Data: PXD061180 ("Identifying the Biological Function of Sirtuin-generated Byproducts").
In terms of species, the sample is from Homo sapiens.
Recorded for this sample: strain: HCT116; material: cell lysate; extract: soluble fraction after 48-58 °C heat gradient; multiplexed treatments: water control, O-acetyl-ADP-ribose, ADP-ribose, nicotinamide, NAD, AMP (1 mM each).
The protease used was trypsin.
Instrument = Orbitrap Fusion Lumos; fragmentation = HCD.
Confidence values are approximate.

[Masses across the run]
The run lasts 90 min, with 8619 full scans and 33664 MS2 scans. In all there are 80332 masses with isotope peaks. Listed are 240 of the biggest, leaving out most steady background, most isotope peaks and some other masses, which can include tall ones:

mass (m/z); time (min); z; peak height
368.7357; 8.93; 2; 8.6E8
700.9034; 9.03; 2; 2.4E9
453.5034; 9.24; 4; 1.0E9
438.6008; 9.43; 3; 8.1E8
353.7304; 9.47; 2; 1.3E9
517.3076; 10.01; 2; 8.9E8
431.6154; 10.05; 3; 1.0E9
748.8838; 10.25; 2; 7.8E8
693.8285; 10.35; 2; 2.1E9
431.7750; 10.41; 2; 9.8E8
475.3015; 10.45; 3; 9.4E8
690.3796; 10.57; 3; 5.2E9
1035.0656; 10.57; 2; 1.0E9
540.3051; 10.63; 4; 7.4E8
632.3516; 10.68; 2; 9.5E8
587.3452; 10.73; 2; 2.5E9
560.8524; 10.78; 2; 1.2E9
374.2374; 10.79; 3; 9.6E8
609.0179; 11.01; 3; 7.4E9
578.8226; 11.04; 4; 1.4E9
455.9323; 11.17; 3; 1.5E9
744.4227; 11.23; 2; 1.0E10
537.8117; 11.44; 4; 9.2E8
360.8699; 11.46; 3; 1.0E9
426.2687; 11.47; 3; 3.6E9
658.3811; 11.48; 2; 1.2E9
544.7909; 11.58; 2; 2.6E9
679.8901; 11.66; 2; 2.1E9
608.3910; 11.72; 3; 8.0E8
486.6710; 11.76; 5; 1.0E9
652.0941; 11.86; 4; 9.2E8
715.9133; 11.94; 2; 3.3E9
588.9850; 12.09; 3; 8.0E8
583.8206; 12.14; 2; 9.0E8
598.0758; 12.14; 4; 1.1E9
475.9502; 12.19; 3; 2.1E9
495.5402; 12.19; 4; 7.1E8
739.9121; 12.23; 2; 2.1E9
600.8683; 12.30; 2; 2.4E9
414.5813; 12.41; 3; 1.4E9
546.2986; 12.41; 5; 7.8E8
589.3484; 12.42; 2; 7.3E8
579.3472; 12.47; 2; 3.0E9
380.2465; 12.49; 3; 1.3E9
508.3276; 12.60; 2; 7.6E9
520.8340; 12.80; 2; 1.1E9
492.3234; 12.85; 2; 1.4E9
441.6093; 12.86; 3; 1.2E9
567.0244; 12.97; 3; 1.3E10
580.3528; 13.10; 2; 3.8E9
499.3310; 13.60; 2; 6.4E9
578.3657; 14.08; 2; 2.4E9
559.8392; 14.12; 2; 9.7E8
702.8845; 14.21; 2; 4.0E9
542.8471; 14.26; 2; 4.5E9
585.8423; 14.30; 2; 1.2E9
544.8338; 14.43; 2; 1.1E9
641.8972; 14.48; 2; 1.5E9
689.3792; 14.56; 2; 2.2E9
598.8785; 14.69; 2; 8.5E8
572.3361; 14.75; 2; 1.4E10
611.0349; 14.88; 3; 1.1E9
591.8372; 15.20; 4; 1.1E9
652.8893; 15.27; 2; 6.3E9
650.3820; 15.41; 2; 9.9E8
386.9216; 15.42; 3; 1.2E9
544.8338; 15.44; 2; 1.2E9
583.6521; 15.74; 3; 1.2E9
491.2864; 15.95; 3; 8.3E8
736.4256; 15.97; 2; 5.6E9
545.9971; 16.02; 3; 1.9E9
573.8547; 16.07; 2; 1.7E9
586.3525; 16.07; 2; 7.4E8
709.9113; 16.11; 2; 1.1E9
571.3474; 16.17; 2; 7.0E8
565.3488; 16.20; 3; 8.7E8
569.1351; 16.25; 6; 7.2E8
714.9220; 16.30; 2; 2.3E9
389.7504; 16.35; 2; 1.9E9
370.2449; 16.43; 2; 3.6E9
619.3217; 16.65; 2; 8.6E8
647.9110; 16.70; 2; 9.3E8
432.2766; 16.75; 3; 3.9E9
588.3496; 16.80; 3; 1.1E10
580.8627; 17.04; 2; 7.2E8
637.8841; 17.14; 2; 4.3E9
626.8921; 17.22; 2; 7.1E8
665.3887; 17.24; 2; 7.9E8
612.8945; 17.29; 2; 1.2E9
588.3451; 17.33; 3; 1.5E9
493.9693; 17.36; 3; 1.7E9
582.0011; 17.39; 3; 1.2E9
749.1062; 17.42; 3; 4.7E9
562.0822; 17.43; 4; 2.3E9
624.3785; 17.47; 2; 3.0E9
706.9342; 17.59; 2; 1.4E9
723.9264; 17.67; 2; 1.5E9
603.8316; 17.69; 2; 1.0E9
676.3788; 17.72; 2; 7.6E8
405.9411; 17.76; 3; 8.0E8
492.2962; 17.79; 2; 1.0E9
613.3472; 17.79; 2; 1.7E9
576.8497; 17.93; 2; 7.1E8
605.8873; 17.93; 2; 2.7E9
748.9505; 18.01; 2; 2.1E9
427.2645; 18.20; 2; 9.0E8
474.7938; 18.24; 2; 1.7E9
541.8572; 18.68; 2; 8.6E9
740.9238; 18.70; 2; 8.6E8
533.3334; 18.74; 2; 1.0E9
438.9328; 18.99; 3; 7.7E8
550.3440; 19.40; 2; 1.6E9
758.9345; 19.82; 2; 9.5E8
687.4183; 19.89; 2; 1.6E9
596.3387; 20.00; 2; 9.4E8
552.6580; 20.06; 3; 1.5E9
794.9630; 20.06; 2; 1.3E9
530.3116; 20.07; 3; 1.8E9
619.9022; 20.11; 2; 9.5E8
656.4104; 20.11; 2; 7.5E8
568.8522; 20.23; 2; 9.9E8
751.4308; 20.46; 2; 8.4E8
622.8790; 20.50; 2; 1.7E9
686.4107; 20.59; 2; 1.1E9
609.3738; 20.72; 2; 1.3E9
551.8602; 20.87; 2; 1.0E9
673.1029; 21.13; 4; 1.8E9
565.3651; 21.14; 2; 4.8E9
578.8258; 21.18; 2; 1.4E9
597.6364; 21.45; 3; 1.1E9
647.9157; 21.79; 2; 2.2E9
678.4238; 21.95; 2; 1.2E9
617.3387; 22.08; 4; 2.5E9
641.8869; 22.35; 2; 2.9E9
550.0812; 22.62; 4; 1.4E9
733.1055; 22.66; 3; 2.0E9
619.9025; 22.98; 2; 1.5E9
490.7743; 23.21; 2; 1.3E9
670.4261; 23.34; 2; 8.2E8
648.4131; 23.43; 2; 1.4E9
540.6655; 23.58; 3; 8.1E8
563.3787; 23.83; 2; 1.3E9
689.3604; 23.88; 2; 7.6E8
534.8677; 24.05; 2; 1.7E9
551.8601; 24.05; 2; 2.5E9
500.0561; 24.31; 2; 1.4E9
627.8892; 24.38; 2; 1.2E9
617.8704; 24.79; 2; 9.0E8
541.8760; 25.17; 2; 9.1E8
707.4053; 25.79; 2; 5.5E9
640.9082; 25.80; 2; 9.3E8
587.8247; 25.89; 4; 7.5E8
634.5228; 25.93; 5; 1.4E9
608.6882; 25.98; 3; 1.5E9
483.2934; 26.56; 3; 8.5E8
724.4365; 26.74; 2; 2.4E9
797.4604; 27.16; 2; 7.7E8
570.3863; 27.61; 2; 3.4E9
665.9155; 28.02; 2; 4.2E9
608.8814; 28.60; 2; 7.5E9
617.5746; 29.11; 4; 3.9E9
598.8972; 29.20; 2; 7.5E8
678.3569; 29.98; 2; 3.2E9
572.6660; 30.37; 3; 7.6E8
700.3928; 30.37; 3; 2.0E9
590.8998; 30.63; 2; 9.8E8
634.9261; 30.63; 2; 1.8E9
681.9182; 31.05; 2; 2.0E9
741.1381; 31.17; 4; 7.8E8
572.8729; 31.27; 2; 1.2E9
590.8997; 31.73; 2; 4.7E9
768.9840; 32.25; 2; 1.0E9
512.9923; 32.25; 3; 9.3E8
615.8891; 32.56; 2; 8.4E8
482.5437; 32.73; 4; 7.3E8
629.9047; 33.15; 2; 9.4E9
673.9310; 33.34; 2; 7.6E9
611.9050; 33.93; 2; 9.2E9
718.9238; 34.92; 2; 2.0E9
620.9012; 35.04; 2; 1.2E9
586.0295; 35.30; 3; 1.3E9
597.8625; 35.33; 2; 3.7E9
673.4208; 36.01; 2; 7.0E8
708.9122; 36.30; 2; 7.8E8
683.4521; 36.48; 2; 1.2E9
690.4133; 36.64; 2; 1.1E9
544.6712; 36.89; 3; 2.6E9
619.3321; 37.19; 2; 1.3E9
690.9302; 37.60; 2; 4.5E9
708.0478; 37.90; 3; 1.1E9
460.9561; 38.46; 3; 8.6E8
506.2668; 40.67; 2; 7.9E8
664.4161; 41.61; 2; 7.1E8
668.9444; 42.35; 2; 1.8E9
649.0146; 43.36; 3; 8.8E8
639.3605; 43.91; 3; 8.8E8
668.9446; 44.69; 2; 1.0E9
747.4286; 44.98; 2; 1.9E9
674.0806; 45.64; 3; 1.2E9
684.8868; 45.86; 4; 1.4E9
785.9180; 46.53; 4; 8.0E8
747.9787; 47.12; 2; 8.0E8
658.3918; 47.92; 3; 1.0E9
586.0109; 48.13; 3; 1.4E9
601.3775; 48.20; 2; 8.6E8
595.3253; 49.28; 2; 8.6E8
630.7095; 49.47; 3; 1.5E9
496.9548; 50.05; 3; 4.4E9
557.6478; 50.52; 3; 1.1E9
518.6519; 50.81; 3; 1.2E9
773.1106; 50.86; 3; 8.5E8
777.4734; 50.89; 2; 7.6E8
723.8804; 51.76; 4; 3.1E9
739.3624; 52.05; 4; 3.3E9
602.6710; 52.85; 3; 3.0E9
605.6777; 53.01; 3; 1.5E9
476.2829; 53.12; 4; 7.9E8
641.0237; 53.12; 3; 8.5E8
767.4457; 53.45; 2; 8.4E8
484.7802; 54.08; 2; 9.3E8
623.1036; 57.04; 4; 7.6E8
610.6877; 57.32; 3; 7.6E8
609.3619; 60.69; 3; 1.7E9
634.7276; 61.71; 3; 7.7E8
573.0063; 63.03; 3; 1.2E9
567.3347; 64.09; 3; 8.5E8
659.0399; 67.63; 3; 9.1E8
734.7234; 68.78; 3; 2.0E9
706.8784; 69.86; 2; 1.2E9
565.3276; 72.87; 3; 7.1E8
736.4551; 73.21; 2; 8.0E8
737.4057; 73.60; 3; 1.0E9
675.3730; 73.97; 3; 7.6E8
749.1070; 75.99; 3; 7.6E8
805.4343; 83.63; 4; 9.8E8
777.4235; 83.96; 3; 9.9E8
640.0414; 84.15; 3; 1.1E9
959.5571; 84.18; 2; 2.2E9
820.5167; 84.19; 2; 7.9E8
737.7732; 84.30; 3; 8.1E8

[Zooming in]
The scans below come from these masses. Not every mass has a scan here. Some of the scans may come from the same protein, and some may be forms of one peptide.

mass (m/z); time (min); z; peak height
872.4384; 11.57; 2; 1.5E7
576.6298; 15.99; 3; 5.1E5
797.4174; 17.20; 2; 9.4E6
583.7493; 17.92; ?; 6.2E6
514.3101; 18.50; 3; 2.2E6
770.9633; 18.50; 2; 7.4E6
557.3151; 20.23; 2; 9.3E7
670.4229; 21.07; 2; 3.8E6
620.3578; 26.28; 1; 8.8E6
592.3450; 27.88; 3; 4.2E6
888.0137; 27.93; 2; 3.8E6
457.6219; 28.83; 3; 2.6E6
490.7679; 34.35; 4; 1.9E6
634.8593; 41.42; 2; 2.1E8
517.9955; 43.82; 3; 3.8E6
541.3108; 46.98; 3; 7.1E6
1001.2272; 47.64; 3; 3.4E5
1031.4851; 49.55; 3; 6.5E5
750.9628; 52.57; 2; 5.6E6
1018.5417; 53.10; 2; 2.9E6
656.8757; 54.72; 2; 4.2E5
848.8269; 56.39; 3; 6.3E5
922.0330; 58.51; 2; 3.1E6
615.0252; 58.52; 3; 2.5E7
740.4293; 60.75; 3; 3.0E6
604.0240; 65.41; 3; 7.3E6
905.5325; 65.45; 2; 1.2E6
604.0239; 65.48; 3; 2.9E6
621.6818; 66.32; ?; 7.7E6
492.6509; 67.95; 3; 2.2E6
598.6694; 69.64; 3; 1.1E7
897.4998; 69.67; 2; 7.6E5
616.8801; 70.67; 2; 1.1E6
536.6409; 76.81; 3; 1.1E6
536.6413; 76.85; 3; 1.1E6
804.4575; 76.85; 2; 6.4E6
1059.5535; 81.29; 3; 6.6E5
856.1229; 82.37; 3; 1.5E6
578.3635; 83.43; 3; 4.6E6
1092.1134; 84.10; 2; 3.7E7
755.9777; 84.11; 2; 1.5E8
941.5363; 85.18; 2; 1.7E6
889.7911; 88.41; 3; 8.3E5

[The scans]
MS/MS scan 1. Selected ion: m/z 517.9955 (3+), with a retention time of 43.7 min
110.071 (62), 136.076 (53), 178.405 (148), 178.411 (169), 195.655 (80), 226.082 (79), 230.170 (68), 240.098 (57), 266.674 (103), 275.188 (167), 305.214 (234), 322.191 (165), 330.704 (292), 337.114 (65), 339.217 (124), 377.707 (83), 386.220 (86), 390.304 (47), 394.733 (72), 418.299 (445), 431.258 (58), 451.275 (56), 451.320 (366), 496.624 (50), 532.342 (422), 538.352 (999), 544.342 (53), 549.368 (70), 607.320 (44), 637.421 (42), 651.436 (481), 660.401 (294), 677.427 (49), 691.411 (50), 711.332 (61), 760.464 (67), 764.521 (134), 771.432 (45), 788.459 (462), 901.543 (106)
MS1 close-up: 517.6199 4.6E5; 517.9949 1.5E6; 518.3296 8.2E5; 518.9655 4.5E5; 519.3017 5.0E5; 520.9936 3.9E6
Assignments: {"451.320": "y1", "538.352": "y2", "651.436": "y3", "764.521": "y4", "418.299": "b1", "532.342": "b2", "660.401": "b3", "788.459": "b4", "901.543": "b5", "771.432": "b4-NH3", "390.304": "a1", "760.464": "a4", "305.214": "intact tag"}
Top hit: (+304.21)-LNQQLLSK(+304.21)
How sure: very strong

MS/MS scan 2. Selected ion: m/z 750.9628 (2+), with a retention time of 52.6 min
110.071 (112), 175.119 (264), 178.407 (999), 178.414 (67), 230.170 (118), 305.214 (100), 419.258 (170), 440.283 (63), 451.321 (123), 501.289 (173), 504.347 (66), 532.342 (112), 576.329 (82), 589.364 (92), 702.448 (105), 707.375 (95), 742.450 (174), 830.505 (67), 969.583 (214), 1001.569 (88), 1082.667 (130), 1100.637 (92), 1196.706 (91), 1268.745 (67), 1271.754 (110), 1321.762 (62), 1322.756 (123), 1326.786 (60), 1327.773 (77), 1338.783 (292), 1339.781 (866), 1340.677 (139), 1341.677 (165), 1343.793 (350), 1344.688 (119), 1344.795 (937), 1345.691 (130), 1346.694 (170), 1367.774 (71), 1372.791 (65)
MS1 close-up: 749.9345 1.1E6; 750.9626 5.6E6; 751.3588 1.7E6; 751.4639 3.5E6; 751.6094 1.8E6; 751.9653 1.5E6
Assignments: {"175.119": "y1", "969.583": "y9", "1082.667": "y10", "419.258": "b1", "532.342": "b2", "589.364": "b3", "702.448": "b4", "830.505": "b5", "1001.569": "b7", "1100.637": "b8", "1196.706": "b9-NH3", "504.347": "a2", "742.450": "p-NH3++", "305.214": "intact tag"}
Top hit: (+304.21)-NIGLQNGVLLR
How sure: very strong

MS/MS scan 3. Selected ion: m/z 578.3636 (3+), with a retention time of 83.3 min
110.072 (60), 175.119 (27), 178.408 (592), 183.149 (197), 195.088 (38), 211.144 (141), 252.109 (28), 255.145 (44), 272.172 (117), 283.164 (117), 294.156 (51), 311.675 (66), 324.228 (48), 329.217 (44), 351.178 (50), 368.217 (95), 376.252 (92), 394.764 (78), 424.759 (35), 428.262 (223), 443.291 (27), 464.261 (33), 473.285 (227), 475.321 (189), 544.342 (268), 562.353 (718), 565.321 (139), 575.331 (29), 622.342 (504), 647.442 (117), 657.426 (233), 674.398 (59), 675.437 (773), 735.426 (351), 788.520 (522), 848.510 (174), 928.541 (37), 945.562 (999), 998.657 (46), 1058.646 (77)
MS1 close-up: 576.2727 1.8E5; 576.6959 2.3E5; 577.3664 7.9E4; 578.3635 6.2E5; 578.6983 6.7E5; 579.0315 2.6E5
Assignments: {"175.119": "y1", "272.172": "y2", "428.262": "y4", "565.321": "y5", "283.164": "y5++", "622.342": "y6", "311.675": "y6++", "735.426": "y7", "368.217": "y7++", "848.510": "y8", "424.759": "y8++", "945.562": "y9", "473.285": "y9++", "1058.646": "y10", "376.252": "b1", "475.321": "b2", "562.353": "b3", "675.437": "b4", "788.520": "b5", "998.657": "b7", "255.145": "y2-NH3", "928.541": "y9-NH3", "544.342": "b3-H2O", "657.426": "b4-H2O", "647.442": "a4", "183.149": "LP-CO internal", "195.088": "GH internal", "211.144": "LP internal", "252.109": "GHG internal", "294.156": "HGV internal", "324.228": "ILP internal", "351.178": "GHGV internal", "575.331": "PLLGHG internal", "110.072": "imm H"}
Top hit: (+304.21)-AVSILPLLGHGVPR
How sure: very strong

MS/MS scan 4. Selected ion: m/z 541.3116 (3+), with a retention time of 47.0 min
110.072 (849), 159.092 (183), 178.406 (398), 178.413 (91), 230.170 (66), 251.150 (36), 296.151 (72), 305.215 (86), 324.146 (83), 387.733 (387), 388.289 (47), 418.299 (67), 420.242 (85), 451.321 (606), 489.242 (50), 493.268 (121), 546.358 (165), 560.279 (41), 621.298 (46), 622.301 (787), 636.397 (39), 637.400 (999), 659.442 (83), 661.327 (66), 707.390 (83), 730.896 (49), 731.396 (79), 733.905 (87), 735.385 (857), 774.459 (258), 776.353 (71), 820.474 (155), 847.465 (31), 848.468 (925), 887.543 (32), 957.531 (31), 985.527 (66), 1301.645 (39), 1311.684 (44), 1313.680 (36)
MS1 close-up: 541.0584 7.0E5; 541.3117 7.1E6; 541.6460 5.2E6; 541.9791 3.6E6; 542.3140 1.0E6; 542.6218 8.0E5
Assignments: {"451.321": "y1", "637.400": "y2", "774.459": "y3", "387.733": "y3++", "887.543": "y4", "420.242": "b1", "622.301": "b3", "735.385": "b4", "848.468": "b5", "985.527": "b6", "493.268": "b6++", "707.390": "a4", "820.474": "a5", "957.531": "a6", "251.150": "LH internal", "296.151": "HW-CO internal", "324.146": "HW internal", "110.072": "imm H", "159.092": "imm W", "305.215": "intact tag"}
Top hit: (+304.21)-DSDLLHWK(+304.21)
How sure: very strong

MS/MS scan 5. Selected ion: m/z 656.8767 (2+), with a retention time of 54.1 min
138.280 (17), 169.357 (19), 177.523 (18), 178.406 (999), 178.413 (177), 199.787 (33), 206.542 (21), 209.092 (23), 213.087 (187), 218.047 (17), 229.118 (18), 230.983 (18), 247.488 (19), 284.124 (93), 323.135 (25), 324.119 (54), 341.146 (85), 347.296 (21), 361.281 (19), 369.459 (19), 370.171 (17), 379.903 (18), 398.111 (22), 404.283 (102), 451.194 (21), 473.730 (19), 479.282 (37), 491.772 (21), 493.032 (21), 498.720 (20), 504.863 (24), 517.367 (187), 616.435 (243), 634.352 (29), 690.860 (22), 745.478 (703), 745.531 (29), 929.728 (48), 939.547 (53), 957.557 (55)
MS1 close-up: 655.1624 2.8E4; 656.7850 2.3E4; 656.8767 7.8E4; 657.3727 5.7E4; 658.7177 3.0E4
Assignments: -
Top hit: unidentified

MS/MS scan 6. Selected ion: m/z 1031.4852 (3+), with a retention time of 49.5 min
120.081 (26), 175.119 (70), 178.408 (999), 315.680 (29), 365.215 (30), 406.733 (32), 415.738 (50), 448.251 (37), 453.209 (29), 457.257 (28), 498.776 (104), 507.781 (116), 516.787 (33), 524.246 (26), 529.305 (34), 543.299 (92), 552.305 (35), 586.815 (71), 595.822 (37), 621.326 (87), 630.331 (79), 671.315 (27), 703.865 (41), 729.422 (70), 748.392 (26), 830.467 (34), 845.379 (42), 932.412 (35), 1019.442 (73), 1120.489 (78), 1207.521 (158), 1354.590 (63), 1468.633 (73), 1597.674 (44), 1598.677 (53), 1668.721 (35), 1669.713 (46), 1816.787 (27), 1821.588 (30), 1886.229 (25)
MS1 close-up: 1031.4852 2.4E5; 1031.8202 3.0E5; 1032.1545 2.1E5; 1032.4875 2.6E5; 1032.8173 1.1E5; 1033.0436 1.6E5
Assignments: {"175.119": "y1", "453.209": "y3", "524.246": "y4", "671.315": "y5", "845.379": "y7", "932.412": "y8", "1019.442": "y9", "1120.489": "y10", "1207.521": "y11", "1354.590": "y12", "1468.633": "y13", "1597.674": "y14", "1668.721": "y15", "529.305": "b2", "315.680": "b3++", "729.422": "b4", "365.215": "b4++", "830.467": "b5", "415.738": "b5++", "516.787": "b7++", "552.305": "b8++", "595.822": "b9++", "748.392": "b12++", "406.733": "b5-H2O++", "457.257": "b6-H2O++", "507.781": "b7-H2O++", "543.299": "b8-H2O++", "586.815": "b9-H2O++", "630.331": "b10-H2O++", "703.865": "b11-H2O++", "120.081": "imm F", "1598.677": "y14 M+1", "1669.713": "y15 M+1"}
Top hit: (+304.21)-SHTVTTTASSFAENFSTSSSSFAYDR
How sure: very strong

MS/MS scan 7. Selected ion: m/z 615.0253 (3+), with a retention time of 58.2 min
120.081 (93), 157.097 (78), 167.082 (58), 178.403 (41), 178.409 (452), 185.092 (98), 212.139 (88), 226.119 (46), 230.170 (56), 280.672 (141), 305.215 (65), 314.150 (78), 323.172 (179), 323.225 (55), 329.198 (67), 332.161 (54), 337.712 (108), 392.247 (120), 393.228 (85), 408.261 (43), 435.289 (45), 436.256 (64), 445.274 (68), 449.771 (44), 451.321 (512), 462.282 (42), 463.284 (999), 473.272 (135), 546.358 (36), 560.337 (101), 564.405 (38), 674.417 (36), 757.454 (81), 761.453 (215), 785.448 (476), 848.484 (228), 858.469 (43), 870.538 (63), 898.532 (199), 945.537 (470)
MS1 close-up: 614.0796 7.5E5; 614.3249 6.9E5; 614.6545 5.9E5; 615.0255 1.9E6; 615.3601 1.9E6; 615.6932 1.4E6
Assignments: {"451.321": "y1", "761.453": "y3", "848.484": "y4", "945.537": "y5", "473.272": "y5++", "392.247": "b1", "463.284": "b2", "560.337": "b3", "785.448": "b5", "898.532": "b6", "445.274": "b2-H2O", "435.289": "a2", "757.454": "a5", "870.538": "a6", "157.097": "PS-CO internal", "167.082": "PS-H2O internal", "185.092": "PS internal", "226.119": "PQ internal", "314.150": "PSF-H2O internal", "323.172": "PPQ internal", "332.161": "PSF internal", "436.256": "PPQL internal", "120.081": "imm F", "305.215": "intact tag"}
Top hit: (+304.21)-SAPPQLPSFYK(+304.21)
How sure: very strong

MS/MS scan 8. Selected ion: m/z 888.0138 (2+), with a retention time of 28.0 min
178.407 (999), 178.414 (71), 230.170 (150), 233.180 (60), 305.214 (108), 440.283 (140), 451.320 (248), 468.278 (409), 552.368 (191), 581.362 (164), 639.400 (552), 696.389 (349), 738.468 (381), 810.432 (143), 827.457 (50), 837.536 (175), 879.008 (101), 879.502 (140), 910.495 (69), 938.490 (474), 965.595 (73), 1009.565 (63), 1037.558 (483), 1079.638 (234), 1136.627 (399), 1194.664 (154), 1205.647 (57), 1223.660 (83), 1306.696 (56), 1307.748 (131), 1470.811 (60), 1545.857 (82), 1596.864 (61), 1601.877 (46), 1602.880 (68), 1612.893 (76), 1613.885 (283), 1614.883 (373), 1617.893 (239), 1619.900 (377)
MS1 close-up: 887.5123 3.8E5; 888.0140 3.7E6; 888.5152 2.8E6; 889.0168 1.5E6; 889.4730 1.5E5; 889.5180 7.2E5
Assignments: {"451.320": "y1", "552.368": "y2", "639.400": "y3", "738.468": "y4", "837.536": "y5", "965.595": "y6", "1079.638": "y7", "1194.664": "y8", "1307.748": "y9", "468.278": "b1", "581.362": "b2", "696.389": "b3", "810.432": "b4", "938.490": "b5", "1037.558": "b6", "1136.627": "b7", "1223.660": "b8", "1205.647": "b8-H2O", "1306.696": "b9-H2O", "440.283": "a1", "910.495": "a5", "1009.565": "a6", "879.008": "p-H2O++", "879.502": "p-NH3++", "305.214": "intact tag"}
Top hit: (+304.21)-YIDNQVVSTK(+304.21)
How sure: very strong

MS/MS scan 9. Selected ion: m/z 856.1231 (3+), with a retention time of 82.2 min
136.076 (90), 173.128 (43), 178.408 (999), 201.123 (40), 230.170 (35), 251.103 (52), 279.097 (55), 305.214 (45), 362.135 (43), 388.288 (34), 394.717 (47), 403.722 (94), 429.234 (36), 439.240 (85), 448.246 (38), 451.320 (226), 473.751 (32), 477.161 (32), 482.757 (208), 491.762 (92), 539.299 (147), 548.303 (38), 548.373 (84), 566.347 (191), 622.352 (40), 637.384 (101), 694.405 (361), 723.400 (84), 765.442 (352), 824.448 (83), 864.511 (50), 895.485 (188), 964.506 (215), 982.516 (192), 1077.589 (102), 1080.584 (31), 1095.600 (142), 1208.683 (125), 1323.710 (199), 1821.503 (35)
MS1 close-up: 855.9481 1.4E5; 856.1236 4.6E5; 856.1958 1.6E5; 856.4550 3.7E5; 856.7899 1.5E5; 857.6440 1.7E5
Assignments: {"451.320": "y1", "566.347": "y2", "637.384": "y3", "694.405": "y4", "765.442": "y5", "864.511": "y6", "1080.584": "y8", "622.352": "b2", "723.400": "b3", "824.448": "b4", "895.485": "b5", "982.516": "b6", "1095.600": "b7", "1208.683": "b8", "1323.710": "b9", "964.506": "b6-H2O", "1077.589": "b7-H2O", "173.128": "VT-CO internal", "201.123": "VT internal", "251.103": "DY-CO internal", "279.097": "DY internal", "429.234": "SLLD internal", "136.076": "imm Y", "305.214": "intact tag"}
Top hit: (+304.21)-W(+31.99)VTTASLLDYDTVAGADK(+304.21)
How sure: strong

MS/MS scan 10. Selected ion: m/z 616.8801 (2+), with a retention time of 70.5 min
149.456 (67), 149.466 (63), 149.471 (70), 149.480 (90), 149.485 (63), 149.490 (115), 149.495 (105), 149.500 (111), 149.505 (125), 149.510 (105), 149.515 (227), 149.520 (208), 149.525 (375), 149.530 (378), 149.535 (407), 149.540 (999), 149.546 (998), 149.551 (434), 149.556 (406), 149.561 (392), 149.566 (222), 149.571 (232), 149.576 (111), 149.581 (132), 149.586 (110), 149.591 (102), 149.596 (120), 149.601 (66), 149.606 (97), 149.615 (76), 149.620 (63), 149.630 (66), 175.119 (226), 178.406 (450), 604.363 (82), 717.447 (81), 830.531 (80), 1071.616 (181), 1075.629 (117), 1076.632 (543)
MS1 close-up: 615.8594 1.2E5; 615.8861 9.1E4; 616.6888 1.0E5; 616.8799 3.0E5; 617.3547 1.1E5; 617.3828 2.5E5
Assignments: {"175.119": "y1", "604.363": "b3", "717.447": "b4", "830.531": "b5"}
Top hit: (+304.21)-LGELLLDR
How sure: weak
Alternative assignments: (+304.21)-LGELILDR [very weak]

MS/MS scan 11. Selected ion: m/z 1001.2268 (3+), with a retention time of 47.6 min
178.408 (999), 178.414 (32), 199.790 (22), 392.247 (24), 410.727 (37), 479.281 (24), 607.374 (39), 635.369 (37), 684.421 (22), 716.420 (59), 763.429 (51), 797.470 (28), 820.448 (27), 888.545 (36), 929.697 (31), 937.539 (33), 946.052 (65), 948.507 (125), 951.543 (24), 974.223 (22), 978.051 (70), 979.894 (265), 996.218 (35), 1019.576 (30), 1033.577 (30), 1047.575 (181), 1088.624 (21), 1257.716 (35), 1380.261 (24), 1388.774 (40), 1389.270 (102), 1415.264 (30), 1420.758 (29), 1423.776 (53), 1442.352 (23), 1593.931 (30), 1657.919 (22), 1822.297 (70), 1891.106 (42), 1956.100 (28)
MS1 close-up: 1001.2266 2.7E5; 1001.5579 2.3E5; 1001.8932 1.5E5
Assignments: {"937.539": "y5", "716.420": "y9++", "1657.919": "y11", "978.051": "y14++", "392.247": "b1", "479.281": "b2", "635.369": "b4", "763.429": "b5", "820.448": "b6", "948.507": "b7", "1047.575": "b8", "1257.716": "b10", "684.421": "y9-CH4SO++", "1593.931": "y11-CH4SO", "1891.106": "y14-CH4SO", "946.052": "y14-CH4SO++", "1423.776": "b12-H2O", "607.374": "a4", "1019.576": "a8", "979.894": "p-CH4SO+++"}
Top hit: (+304.21)-SSGVQGQVPISPEPLQRPEM(+15.99)LK(+304.21)
How sure: very strong

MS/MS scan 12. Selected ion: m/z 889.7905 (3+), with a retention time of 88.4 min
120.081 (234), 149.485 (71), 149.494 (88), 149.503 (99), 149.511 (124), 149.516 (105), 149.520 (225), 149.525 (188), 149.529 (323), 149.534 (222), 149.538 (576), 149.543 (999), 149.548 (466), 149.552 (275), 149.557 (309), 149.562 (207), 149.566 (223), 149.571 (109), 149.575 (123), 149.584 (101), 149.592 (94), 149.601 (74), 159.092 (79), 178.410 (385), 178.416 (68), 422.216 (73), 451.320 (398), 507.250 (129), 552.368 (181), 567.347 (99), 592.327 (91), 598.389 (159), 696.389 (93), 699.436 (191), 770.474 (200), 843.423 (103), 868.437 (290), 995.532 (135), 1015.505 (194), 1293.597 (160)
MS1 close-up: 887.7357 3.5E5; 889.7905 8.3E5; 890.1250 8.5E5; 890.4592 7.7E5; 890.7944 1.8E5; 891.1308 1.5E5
Assignments: {"451.320": "y1", "598.389": "y2", "699.436": "y3", "770.474": "y4", "567.347": "b2", "696.389": "b3", "843.423": "b4", "1293.597": "b8", "120.081": "imm F"}
Top hit: (+304.21)-YVEM(+15.99)STFDIASDAFATFK(+304.21)
How sure: strong

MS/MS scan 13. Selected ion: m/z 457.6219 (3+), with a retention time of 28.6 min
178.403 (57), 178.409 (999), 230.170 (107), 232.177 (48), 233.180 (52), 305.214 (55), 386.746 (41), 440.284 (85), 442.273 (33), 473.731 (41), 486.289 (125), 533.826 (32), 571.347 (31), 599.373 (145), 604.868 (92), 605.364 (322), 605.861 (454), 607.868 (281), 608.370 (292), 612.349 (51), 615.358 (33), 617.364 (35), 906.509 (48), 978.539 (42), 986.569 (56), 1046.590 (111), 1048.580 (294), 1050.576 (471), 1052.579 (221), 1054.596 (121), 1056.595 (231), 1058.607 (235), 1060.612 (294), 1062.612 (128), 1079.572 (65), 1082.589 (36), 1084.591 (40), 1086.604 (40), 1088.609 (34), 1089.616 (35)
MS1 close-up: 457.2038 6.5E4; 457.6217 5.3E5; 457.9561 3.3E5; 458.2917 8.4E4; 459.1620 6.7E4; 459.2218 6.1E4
Assignments: -
Top hit: no peptide assigned

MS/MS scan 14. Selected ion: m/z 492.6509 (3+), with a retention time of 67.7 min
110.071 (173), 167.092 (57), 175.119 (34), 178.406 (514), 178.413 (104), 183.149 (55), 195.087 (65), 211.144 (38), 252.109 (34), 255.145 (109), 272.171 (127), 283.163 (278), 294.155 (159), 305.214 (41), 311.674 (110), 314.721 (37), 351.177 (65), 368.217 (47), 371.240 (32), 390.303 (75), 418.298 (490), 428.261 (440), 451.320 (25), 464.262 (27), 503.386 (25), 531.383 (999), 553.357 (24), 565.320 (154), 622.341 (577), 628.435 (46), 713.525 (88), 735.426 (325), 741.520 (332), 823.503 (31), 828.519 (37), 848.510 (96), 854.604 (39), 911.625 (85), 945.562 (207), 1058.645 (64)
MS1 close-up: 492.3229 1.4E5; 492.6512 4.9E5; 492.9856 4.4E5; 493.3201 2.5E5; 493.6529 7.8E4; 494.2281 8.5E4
Relative to scan 3, the neutral mass is about 257.14 Da lighter. Recurring here: scan 3's y5++, y6, y6++, y7, y7++, y8, y9 and y10. Shifted by that mass: scan 3's b4 to 418.298 (b1 here), b5 to 531.383 (b2 here), b7 to 741.520 (b4 here).
Assignments: {"175.119": "y1", "272.171": "y2", "371.240": "y3", "428.261": "y4", "565.320": "y5", "283.163": "y5++", "622.341": "y6", "311.674": "y6++", "735.426": "y7", "368.217": "y7++", "848.510": "y8", "945.562": "y9", "1058.645": "y10", "418.298": "b1", "531.383": "b2", "628.435": "b3", "741.520": "b4", "854.604": "b5", "911.625": "b6", "553.357": "b8++", "255.145": "y2-NH3", "390.303": "a1", "503.386": "a2", "713.525": "a4", "167.092": "GH-CO internal", "183.149": "LP-CO internal", "195.087": "GH internal", "211.144": "LP internal", "252.109": "GHG internal", "294.155": "HGV internal", "351.177": "GHGV internal", "110.071": "imm H", "305.214": "intact tag"}
Top hit: (+304.21)-ILPLLGHGVPR
How sure: very strong

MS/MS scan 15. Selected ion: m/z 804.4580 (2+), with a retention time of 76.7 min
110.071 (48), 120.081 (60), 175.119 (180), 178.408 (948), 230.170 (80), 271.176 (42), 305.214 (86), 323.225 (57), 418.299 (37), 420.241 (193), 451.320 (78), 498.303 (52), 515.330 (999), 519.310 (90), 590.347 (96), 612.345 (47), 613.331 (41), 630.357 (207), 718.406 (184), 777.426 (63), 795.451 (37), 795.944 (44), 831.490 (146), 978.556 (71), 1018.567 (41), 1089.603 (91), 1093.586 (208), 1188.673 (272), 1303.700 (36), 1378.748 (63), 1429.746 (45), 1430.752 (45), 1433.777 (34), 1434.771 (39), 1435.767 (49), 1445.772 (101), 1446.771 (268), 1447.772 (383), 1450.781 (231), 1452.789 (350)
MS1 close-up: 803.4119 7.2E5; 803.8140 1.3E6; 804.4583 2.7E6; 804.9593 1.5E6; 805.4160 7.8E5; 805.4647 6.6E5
Assignments: {"175.119": "y1", "515.330": "y4", "630.357": "y5", "777.426": "y6", "1018.567": "y8", "1089.603": "y9", "1188.673": "y10", "420.241": "b1", "519.310": "b2", "590.347": "b3", "718.406": "b4", "831.490": "b5", "978.556": "b6", "1093.586": "b7", "271.176": "y2-NH3", "498.303": "y4-NH3", "613.331": "y5-NH3", "795.451": "p-H2O++", "795.944": "p-NH3++", "120.081": "imm F", "305.214": "intact tag"}
Top hit: (+304.21)-DVAQIFN(+0.98)NILR
How sure: very strong

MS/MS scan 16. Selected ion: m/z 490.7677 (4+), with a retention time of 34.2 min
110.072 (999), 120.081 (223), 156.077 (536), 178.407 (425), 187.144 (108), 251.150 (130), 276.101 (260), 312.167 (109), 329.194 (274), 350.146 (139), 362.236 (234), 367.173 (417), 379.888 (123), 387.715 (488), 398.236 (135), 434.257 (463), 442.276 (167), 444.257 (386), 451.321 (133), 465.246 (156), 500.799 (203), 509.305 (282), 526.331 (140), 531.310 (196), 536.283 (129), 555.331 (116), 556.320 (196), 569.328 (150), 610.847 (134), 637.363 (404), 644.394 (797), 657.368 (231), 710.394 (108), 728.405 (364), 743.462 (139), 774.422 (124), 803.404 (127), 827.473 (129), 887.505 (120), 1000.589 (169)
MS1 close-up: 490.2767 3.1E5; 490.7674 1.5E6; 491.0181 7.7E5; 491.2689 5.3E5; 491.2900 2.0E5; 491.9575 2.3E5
Assignments: {"156.077": "y1", "367.173": "y3", "362.236": "b1", "509.305": "b2", "637.363": "b3", "774.422": "b4", "387.715": "b4++", "887.505": "b5", "444.257": "b5++", "1000.589": "b6", "500.799": "b6++", "569.328": "b7++", "379.888": "b7+++", "350.146": "y3-NH3", "610.847": "b8-H2O++", "251.150": "HL internal", "110.072": "imm H", "120.081": "imm F"}
Top hit: (+304.21)-GFQHLLHTLNQPNH
How sure: very strong

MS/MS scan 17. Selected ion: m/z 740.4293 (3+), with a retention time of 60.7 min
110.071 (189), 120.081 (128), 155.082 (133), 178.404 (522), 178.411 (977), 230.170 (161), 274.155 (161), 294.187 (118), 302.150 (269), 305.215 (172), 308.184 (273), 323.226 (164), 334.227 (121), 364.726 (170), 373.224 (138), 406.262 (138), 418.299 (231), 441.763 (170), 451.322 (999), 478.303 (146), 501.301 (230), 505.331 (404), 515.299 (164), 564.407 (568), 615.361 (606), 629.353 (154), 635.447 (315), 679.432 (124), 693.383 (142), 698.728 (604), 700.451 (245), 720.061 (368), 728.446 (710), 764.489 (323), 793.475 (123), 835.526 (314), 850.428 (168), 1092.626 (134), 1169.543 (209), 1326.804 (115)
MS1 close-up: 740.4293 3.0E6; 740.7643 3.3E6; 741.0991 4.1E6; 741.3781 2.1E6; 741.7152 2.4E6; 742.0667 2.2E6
Assignments: -
Top hit: unassigned

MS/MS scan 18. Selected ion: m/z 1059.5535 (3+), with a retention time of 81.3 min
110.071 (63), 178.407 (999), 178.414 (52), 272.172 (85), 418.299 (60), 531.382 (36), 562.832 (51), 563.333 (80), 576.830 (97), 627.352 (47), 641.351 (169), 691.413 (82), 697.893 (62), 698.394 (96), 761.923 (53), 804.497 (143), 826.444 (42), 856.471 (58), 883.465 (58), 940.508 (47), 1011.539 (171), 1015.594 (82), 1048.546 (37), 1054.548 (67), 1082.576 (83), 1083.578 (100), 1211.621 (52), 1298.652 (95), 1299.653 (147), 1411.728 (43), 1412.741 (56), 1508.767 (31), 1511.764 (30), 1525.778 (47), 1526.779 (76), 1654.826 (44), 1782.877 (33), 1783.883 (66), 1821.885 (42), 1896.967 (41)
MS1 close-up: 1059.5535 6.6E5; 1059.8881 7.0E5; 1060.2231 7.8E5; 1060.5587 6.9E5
Assignments: {"272.172": "y2", "1011.539": "y8", "1082.576": "y9", "1211.621": "y10", "1298.652": "y11", "1411.728": "y12", "1525.778": "y13", "1654.826": "y14", "1782.877": "y15", "418.299": "b1", "531.382": "b2", "691.413": "b3", "804.497": "b4", "1015.594": "b6", "576.830": "b7++", "641.351": "b8++", "697.893": "b9++", "761.923": "b10++", "826.444": "b11++", "883.465": "b12++", "110.071": "imm H", "698.394": "b9++ M+1", "1083.578": "y9 M+1", "1299.653": "y11 M+1", "1412.741": "y12 M+1", "1526.779": "y13 M+1", "1783.883": "y15 M+1"}
Top hit: (+304.21)-IIC(+57.02)LPNHELQENLSEAPC(+57.02)QQLLPR
How sure: very strong

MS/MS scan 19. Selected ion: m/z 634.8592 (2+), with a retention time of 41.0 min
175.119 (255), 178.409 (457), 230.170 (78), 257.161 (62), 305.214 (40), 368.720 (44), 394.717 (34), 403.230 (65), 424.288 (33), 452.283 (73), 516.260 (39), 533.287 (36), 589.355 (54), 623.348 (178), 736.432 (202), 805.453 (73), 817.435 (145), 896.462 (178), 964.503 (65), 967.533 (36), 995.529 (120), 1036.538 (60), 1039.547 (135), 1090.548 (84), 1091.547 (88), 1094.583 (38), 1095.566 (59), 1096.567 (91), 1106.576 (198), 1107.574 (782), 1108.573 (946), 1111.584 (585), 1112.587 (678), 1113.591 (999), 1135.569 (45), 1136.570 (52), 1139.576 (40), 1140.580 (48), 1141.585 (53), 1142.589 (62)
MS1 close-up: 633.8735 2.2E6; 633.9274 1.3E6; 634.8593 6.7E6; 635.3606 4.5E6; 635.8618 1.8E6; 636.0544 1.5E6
Assignments: {"175.119": "y1", "533.287": "y4", "817.435": "y7", "452.283": "b1", "623.348": "b3", "736.432": "b4", "896.462": "b5", "995.529": "b6", "257.161": "y2-NH3", "516.260": "y4-NH3", "424.288": "a1", "967.533": "a6", "305.214": "intact tag"}
Top hit: (+304.21)-FGNIC(+57.02)VVR
How sure: very strong

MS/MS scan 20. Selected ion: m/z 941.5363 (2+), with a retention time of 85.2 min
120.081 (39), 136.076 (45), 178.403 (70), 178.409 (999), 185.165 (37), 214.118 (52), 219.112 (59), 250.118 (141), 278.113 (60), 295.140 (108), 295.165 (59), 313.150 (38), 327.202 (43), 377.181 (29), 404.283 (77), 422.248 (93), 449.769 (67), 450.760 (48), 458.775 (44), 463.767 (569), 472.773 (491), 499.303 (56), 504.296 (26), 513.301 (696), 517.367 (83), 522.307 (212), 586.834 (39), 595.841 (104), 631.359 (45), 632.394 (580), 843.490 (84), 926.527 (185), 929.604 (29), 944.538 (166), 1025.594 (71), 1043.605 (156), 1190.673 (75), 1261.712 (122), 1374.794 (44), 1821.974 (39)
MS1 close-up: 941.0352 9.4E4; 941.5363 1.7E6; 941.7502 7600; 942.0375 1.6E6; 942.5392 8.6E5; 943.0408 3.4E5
Assignments: {"295.165": "y2", "404.283": "b1", "517.367": "b2", "632.394": "b3", "843.490": "b5", "944.538": "b6", "1043.605": "b7", "1190.673": "b8", "1261.712": "b9", "1374.794": "b10", "926.527": "b6-H2O", "1025.594": "b7-H2O", "295.140": "PNT-H2O internal", "313.150": "PNT internal", "327.202": "LVN internal", "377.181": "VNY internal", "120.081": "imm F", "136.076": "imm Y"}
Top hit: (+304.21)-VLDPNTVFALVNYI
How sure: very strong

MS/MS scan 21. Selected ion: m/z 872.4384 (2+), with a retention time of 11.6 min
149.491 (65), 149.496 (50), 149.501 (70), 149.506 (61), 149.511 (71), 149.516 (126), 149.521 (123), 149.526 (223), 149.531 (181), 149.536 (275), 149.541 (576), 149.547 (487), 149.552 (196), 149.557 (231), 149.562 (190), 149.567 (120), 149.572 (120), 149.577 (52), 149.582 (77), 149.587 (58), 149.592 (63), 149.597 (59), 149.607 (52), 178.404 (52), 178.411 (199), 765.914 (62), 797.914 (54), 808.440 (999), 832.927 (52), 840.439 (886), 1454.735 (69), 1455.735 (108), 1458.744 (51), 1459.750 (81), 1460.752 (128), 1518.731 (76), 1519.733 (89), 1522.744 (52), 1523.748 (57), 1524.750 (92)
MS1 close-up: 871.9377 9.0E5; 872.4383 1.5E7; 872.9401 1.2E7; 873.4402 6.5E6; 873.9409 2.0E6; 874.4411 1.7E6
Assignments: {"840.439": "p-CH4SO++"}
Top hit: (+304.21)-M(+15.99)QGQEAVLAM(+15.99)SSR
How sure: weak

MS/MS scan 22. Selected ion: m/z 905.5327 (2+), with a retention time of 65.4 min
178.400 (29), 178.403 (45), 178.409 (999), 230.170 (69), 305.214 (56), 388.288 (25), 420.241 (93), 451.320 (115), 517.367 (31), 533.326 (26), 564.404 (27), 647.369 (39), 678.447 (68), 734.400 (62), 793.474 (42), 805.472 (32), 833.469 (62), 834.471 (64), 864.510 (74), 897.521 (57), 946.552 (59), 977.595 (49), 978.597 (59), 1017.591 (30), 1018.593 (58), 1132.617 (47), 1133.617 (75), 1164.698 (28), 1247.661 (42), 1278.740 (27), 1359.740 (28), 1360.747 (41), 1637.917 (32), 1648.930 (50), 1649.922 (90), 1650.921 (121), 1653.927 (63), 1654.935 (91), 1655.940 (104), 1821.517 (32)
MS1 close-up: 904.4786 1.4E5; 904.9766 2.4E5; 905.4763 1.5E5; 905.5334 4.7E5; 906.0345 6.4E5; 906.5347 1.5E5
Assignments: {"451.320": "y1", "564.404": "y2", "678.447": "y3", "793.474": "y4", "864.510": "y5", "977.595": "y6", "420.241": "b1", "533.326": "b2", "647.369": "b3", "734.400": "b4", "833.469": "b5", "946.552": "b6", "1017.591": "b7", "1132.617": "b8", "1359.740": "b10", "805.472": "a5", "305.214": "intact tag", "834.471": "b5 M+1", "978.597": "y6 M+1", "1360.747": "b10 M+1"}
Top hit: (+304.21)-DLNSVLADNLK(+304.21)
How sure: very strong

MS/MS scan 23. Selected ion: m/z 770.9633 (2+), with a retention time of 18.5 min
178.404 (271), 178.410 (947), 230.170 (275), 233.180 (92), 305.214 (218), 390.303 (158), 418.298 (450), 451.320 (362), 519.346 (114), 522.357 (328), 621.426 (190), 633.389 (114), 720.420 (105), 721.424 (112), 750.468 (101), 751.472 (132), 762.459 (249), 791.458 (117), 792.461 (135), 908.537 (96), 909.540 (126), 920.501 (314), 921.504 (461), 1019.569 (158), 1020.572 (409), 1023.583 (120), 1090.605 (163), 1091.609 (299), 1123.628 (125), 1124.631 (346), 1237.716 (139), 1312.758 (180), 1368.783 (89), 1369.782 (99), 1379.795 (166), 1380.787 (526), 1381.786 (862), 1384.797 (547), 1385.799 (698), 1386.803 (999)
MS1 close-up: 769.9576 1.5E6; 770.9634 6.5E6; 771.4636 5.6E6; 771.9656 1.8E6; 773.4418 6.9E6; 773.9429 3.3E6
Assignments: {"451.320": "y1", "522.357": "y2", "621.426": "y3", "750.468": "y4", "908.537": "y6", "1123.628": "y8", "418.298": "b1", "519.346": "b2", "633.389": "b3", "720.420": "b4", "791.458": "b5", "920.501": "b6", "1019.569": "b7", "1090.605": "b8", "390.303": "a1", "305.214": "intact tag"}
Top hit: (+304.21)-LTNSAEVAK(+304.21)
How sure: very strong

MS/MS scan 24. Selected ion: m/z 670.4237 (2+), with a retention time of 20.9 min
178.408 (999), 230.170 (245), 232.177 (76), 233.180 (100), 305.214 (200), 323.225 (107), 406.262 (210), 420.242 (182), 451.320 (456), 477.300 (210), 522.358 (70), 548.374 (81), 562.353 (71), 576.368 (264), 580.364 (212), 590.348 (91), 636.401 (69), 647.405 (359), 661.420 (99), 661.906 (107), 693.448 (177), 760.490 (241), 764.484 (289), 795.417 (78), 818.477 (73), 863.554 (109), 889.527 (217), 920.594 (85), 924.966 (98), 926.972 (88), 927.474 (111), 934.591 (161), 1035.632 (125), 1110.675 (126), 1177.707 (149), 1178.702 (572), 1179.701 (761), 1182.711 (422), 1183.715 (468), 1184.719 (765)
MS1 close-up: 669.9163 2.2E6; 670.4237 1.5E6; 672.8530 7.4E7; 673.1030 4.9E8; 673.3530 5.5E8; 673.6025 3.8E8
Assignments: {"451.320": "y1", "580.364": "y2", "693.448": "y3", "764.484": "y4", "863.554": "y5", "934.591": "y6", "406.262": "b1", "477.300": "b2", "576.368": "b3", "647.405": "b4", "760.490": "b5", "889.527": "b6", "562.353": "y2-H2O", "548.374": "a3", "661.420": "p-H2O++", "305.214": "intact tag"}
Top hit: (+304.21)-TAVAIEK(+304.21)
How sure: very strong

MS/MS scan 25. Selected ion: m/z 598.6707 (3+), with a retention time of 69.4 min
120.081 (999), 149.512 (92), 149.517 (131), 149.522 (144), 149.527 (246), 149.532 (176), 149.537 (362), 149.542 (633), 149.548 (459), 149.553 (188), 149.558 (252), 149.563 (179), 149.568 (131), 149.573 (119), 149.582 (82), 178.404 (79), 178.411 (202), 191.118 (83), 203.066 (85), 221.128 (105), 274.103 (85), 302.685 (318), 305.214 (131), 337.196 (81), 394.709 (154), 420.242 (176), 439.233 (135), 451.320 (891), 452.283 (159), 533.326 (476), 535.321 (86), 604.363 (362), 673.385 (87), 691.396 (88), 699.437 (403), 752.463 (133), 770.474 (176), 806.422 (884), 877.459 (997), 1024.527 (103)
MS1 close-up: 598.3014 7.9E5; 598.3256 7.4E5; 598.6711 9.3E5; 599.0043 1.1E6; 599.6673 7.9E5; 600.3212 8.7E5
Relative to scan 12, this peptide measures about 873.36 Da lighter. Recurring here: that scan's y1, y3 and y4. Shifted by that mass: scan 12's b8 to 420.242 (b1 here).
Assignments: {"451.320": "y1", "699.437": "y3", "770.474": "y4", "420.242": "b1", "533.326": "b2", "604.363": "b3", "691.396": "b4", "806.422": "b5", "877.459": "b6", "1024.527": "b7", "752.463": "y4-H2O", "673.385": "b4-H2O", "203.066": "SD internal", "274.103": "ASD internal", "120.081": "imm F", "305.214": "intact tag"}
Top hit: (+304.21)-DIASDAFATFK(+304.21)
How sure: very strong

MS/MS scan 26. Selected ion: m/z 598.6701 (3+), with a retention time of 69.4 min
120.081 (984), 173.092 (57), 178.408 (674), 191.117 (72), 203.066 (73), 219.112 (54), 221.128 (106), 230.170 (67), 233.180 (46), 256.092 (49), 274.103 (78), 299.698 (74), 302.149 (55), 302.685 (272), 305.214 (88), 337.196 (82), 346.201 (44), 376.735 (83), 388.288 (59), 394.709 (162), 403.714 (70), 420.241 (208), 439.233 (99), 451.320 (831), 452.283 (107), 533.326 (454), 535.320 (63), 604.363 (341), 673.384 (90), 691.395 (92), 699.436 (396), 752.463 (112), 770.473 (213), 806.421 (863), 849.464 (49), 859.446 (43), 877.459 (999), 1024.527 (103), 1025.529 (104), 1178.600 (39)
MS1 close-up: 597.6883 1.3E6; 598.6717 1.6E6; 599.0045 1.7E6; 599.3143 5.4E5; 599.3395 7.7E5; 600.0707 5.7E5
The same precursor as scan 25 and at about the same time. The peaks in common include that scan's b3, b4, b5, b6, b7, y1, y3 and y4.
Assignments: {"451.320": "y1", "299.698": "y2++", "699.436": "y3", "770.473": "y4", "420.241": "b1", "533.326": "b2", "604.363": "b3", "691.395": "b4", "806.421": "b5", "877.459": "b6", "1024.527": "b7", "752.463": "y4-H2O", "376.735": "y4-H2O++", "673.384": "b4-H2O", "859.446": "b6-H2O", "1178.600": "b9-H2O", "849.464": "a6", "173.092": "AT internal", "191.117": "AF-CO internal", "203.066": "SD internal", "219.112": "AF internal", "256.092": "ASD-H2O internal", "274.103": "ASD internal", "120.081": "imm F", "305.214": "intact tag", "1025.529": "b7 M+1"}
Top hit: (+304.21)-DIASDAFATFK(+304.21)
How sure: very strong

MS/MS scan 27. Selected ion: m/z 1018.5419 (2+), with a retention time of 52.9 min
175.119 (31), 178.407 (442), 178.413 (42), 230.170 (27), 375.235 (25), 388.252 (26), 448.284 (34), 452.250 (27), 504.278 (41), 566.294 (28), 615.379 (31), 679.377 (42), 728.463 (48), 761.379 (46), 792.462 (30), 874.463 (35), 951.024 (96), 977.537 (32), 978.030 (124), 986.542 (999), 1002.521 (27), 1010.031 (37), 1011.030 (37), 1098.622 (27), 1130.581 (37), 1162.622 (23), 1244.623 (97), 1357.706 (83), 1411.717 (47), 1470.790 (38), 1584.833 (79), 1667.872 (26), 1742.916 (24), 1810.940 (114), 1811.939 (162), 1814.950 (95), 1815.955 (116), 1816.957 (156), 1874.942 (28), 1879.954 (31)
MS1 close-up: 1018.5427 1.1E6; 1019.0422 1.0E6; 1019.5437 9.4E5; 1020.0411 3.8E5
Assignments: {"175.119": "y1", "375.235": "y3", "504.278": "y4", "761.379": "y6", "874.463": "y7", "1002.521": "y8", "1130.581": "y9", "1244.623": "y10", "1357.706": "y11", "1470.790": "y12", "1584.833": "y13", "452.250": "b1", "566.294": "b2", "679.377": "b3", "792.462": "b4", "1162.622": "b7", "615.379": "b3-CH4SO", "728.463": "b4-CH4SO", "1098.622": "b7-CH4SO", "986.542": "p-CH4SO++", "1010.031": "p-NH3++"}
Top hit: (+304.21)-M(+15.99)NLLNQQIQEELSR
How sure: very strong

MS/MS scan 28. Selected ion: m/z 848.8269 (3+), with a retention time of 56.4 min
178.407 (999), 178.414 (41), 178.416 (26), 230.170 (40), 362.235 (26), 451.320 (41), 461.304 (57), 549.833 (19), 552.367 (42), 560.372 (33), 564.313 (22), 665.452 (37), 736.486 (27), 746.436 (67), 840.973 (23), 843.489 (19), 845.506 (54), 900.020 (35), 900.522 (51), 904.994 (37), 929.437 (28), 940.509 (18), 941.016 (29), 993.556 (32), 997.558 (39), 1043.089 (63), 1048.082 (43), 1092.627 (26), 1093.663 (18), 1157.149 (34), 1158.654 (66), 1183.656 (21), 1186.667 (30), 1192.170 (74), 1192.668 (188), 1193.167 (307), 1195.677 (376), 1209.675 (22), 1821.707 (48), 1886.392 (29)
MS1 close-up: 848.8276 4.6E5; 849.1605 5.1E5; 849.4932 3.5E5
Assignments: {"451.320": "y1", "552.367": "y2", "665.452": "y3", "736.486": "y4", "900.020": "y13++", "362.235": "b1", "461.304": "b2", "560.372": "b3", "746.436": "b5", "845.506": "b6", "549.833": "b8++", "904.994": "b14++", "940.509": "b15++", "900.522": "y13++ M+1", "941.016": "b15++ M+1"}
Top hit: (+304.21)-GVVGEVPRPEQVQEALTK(+304.21)
How sure: very strong

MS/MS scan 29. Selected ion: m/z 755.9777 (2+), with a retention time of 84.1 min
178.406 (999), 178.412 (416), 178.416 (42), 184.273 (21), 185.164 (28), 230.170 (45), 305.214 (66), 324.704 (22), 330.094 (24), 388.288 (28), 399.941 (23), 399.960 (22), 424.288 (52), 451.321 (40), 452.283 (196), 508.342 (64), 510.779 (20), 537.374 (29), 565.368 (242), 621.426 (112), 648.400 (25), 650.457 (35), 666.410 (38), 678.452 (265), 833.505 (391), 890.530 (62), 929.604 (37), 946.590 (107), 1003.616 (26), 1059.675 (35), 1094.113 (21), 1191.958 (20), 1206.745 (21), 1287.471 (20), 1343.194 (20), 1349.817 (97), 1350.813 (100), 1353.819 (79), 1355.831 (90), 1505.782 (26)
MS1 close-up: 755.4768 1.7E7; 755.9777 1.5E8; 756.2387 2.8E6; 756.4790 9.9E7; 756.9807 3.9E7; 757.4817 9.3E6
Assignments: {"451.321": "y1", "508.342": "y2", "621.426": "y3", "833.505": "y5", "946.590": "y6", "1059.675": "y7", "452.283": "b1", "565.368": "b2", "678.452": "b3", "890.530": "b5", "1003.616": "b6", "424.288": "a1", "537.374": "a2", "650.457": "a3", "305.214": "intact tag"}
Top hit: (+304.21)-FILPDLGK(+304.21)
How sure: very strong

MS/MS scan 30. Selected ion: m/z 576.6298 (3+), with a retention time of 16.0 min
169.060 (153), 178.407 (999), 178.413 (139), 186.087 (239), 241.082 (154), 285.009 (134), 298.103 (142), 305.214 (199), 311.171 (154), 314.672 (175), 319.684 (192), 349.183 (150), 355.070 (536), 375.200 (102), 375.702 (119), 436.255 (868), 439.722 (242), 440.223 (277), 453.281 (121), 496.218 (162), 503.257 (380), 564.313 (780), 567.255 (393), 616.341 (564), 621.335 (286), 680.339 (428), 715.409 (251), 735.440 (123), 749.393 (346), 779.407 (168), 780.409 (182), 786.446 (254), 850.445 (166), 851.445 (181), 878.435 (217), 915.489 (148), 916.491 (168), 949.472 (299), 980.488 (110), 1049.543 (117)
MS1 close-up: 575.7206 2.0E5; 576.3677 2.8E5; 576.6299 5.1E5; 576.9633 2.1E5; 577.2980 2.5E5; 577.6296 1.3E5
Assignments: {"349.183": "y3", "496.218": "y4", "567.255": "y5", "680.339": "y6", "779.407": "y7", "850.445": "y8", "436.255": "b1", "564.313": "b2", "621.335": "b3", "749.393": "b4", "878.435": "b5", "949.472": "b6", "503.257": "y5-CH4SO", "616.341": "y6-CH4SO", "715.409": "y7-CH4SO", "786.446": "y8-CH4SO", "915.489": "y9-CH4SO", "305.214": "intact tag", "851.445": "y8 M+1", "916.491": "y9-CH4SO M+1"}
Top hit: (+304.21)-MQGQEAVLAM(+15.99)SSR
How sure: very strong

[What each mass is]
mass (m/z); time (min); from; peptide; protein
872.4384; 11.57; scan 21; (+304.21)-M(+15.99)QGQEAVLAM(+15.99)SSR (uncertain); SF3B3, if the peptide is right
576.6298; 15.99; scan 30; (+304.21)-MQGQEAVLAM(+15.99)SSR; SF3B3
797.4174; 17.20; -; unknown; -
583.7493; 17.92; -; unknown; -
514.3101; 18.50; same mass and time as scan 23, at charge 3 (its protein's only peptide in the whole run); (+304.21)-LTNSAEVAK(+304.21); HSPA14 (rests on one peptide)
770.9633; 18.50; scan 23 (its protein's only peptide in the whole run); (+304.21)-LTNSAEVAK(+304.21); HSPA14 (rests on one peptide)
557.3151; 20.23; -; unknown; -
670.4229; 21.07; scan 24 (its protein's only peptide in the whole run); (+304.21)-TAVAIEK(+304.21); NIBAN1 (rests on one peptide)
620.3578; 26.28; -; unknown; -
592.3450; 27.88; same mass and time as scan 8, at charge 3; (+304.21)-YIDNQVVSTK(+304.21); CUEDC2
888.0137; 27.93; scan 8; (+304.21)-YIDNQVVSTK(+304.21); CUEDC2
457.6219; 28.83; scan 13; unknown; -
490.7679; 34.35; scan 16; (+304.21)-GFQHLLHTLNQPNH; SERPINA1 of Bos taurus, a contaminant
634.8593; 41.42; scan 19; (+304.21)-FGNIC(+57.02)VVR; SF3B3
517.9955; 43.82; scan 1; (+304.21)-LNQQLLSK(+304.21); GOLGB1
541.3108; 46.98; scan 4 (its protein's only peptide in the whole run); (+304.21)-DSDLLHWK(+304.21); ANAPC5 (rests on one peptide)
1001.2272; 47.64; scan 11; (+304.21)-SSGVQGQVPISPEPLQRPEM(+15.99)LK(+304.21); CUEDC2
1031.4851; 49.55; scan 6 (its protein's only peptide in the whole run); (+304.21)-SHTVTTTASSFAENFSTSSSSFAYDR; CMTM8 (rests on one peptide)
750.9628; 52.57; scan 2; (+304.21)-NIGLQNGVLLR; SF3B3
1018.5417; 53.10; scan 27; (+304.21)-M(+15.99)NLLNQQIQEELSR; GOLGB1
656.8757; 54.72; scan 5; unknown; -
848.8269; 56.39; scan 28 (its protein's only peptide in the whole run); (+304.21)-GVVGEVPRPEQVQEALTK(+304.21); ESPL1 (rests on one peptide)
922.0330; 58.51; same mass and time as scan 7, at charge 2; (+304.21)-SAPPQLPSFYK(+304.21); DDX42
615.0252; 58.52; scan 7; (+304.21)-SAPPQLPSFYK(+304.21); DDX42
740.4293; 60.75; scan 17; unknown; -
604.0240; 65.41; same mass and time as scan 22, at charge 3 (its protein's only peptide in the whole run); (+304.21)-DLNSVLADNLK(+304.21); CACHD1 (rests on one peptide)
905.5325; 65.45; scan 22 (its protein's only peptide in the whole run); (+304.21)-DLNSVLADNLK(+304.21); CACHD1 (rests on one peptide)
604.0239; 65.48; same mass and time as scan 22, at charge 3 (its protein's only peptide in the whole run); (+304.21)-DLNSVLADNLK(+304.21); CACHD1 (rests on one peptide)
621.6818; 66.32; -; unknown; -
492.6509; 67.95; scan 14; (+304.21)-ILPLLGHGVPR; WBP11
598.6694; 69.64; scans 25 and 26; (+304.21)-DIASDAFATFK(+304.21); CAB39 (or a close relative)
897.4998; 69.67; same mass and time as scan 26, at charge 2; (+304.21)-DIASDAFATFK(+304.21); CAB39 (or a close relative)
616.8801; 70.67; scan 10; (+304.21)-LGELLLDR (only a guess); CAB39 (or a close relative), if the peptide is right
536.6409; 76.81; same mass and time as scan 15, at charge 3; (+304.21)-DVAQIFN(+0.98)NILR; CAB39
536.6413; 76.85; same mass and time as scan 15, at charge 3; (+304.21)-DVAQIFN(+0.98)NILR; CAB39
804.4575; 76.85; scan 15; (+304.21)-DVAQIFN(+0.98)NILR; CAB39
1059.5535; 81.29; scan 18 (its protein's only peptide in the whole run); (+304.21)-IIC(+57.02)LPNHELQENLSEAPC(+57.02)QQLLPR; LRRC8E (rests on one peptide)
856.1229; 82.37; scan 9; (+304.21)-W(+31.99)VTTASLLDYDTVAGADK(+304.21); SF3B3
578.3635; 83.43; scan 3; (+304.21)-AVSILPLLGHGVPR; WBP11
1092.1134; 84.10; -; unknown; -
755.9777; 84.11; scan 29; (+304.21)-FILPDLGK(+304.21); SERPINA1 of Bos taurus, a contaminant
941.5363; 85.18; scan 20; (+304.21)-VLDPNTVFALVNYI; SERPINA1 of Bos taurus, a contaminant
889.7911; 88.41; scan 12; (+304.21)-YVEM(+15.99)STFDIASDAFATFK(+304.21); CAB39

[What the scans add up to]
- Scans 1 and 27: 2 peptides of Golgin subfamily B member 1 (GOLGB1, Q14789). These scans cover residues 1894-1907 and 2806-2813 of its 3259 residues.
- Scans 2, 9, 19 and 30: 4 peptides of Splicing factor 3B subunit 3 (SF3B3, Q15393). These scans cover residues 666-676, 706-718 and 1032-1057 of its 1217 residues. Scan 21 may belong here too.
- Scans 3 and 14: 2 peptides of WW domain-binding protein 11 (WBP11, Q9Y2W2). These scans cover residues 179-192 of its 641 residues.
- Scans 8 and 11: 2 peptides of CUE domain-containing protein 2 (CUEDC2, Q9H467). These scans cover residues 100-121 and 247-256 of its 287 residues.
- Scans 12, 15, 25 and 26: 3 peptides of Calcium-binding protein 39 (CAB39, Q9Y376). These scans cover residues 97-107 and 172-189 of its 341 residues. 1 of the peptides could also come from a close relative. Scan 10 may belong here too.
- Scans 16, 20 and 29: 3 peptides of Alpha-1-antiproteinase (SERPINA1, P34955, Bos taurus), a common contaminant. These scans cover residues 117-130, 197-210 and 274-281 of its 416 residues.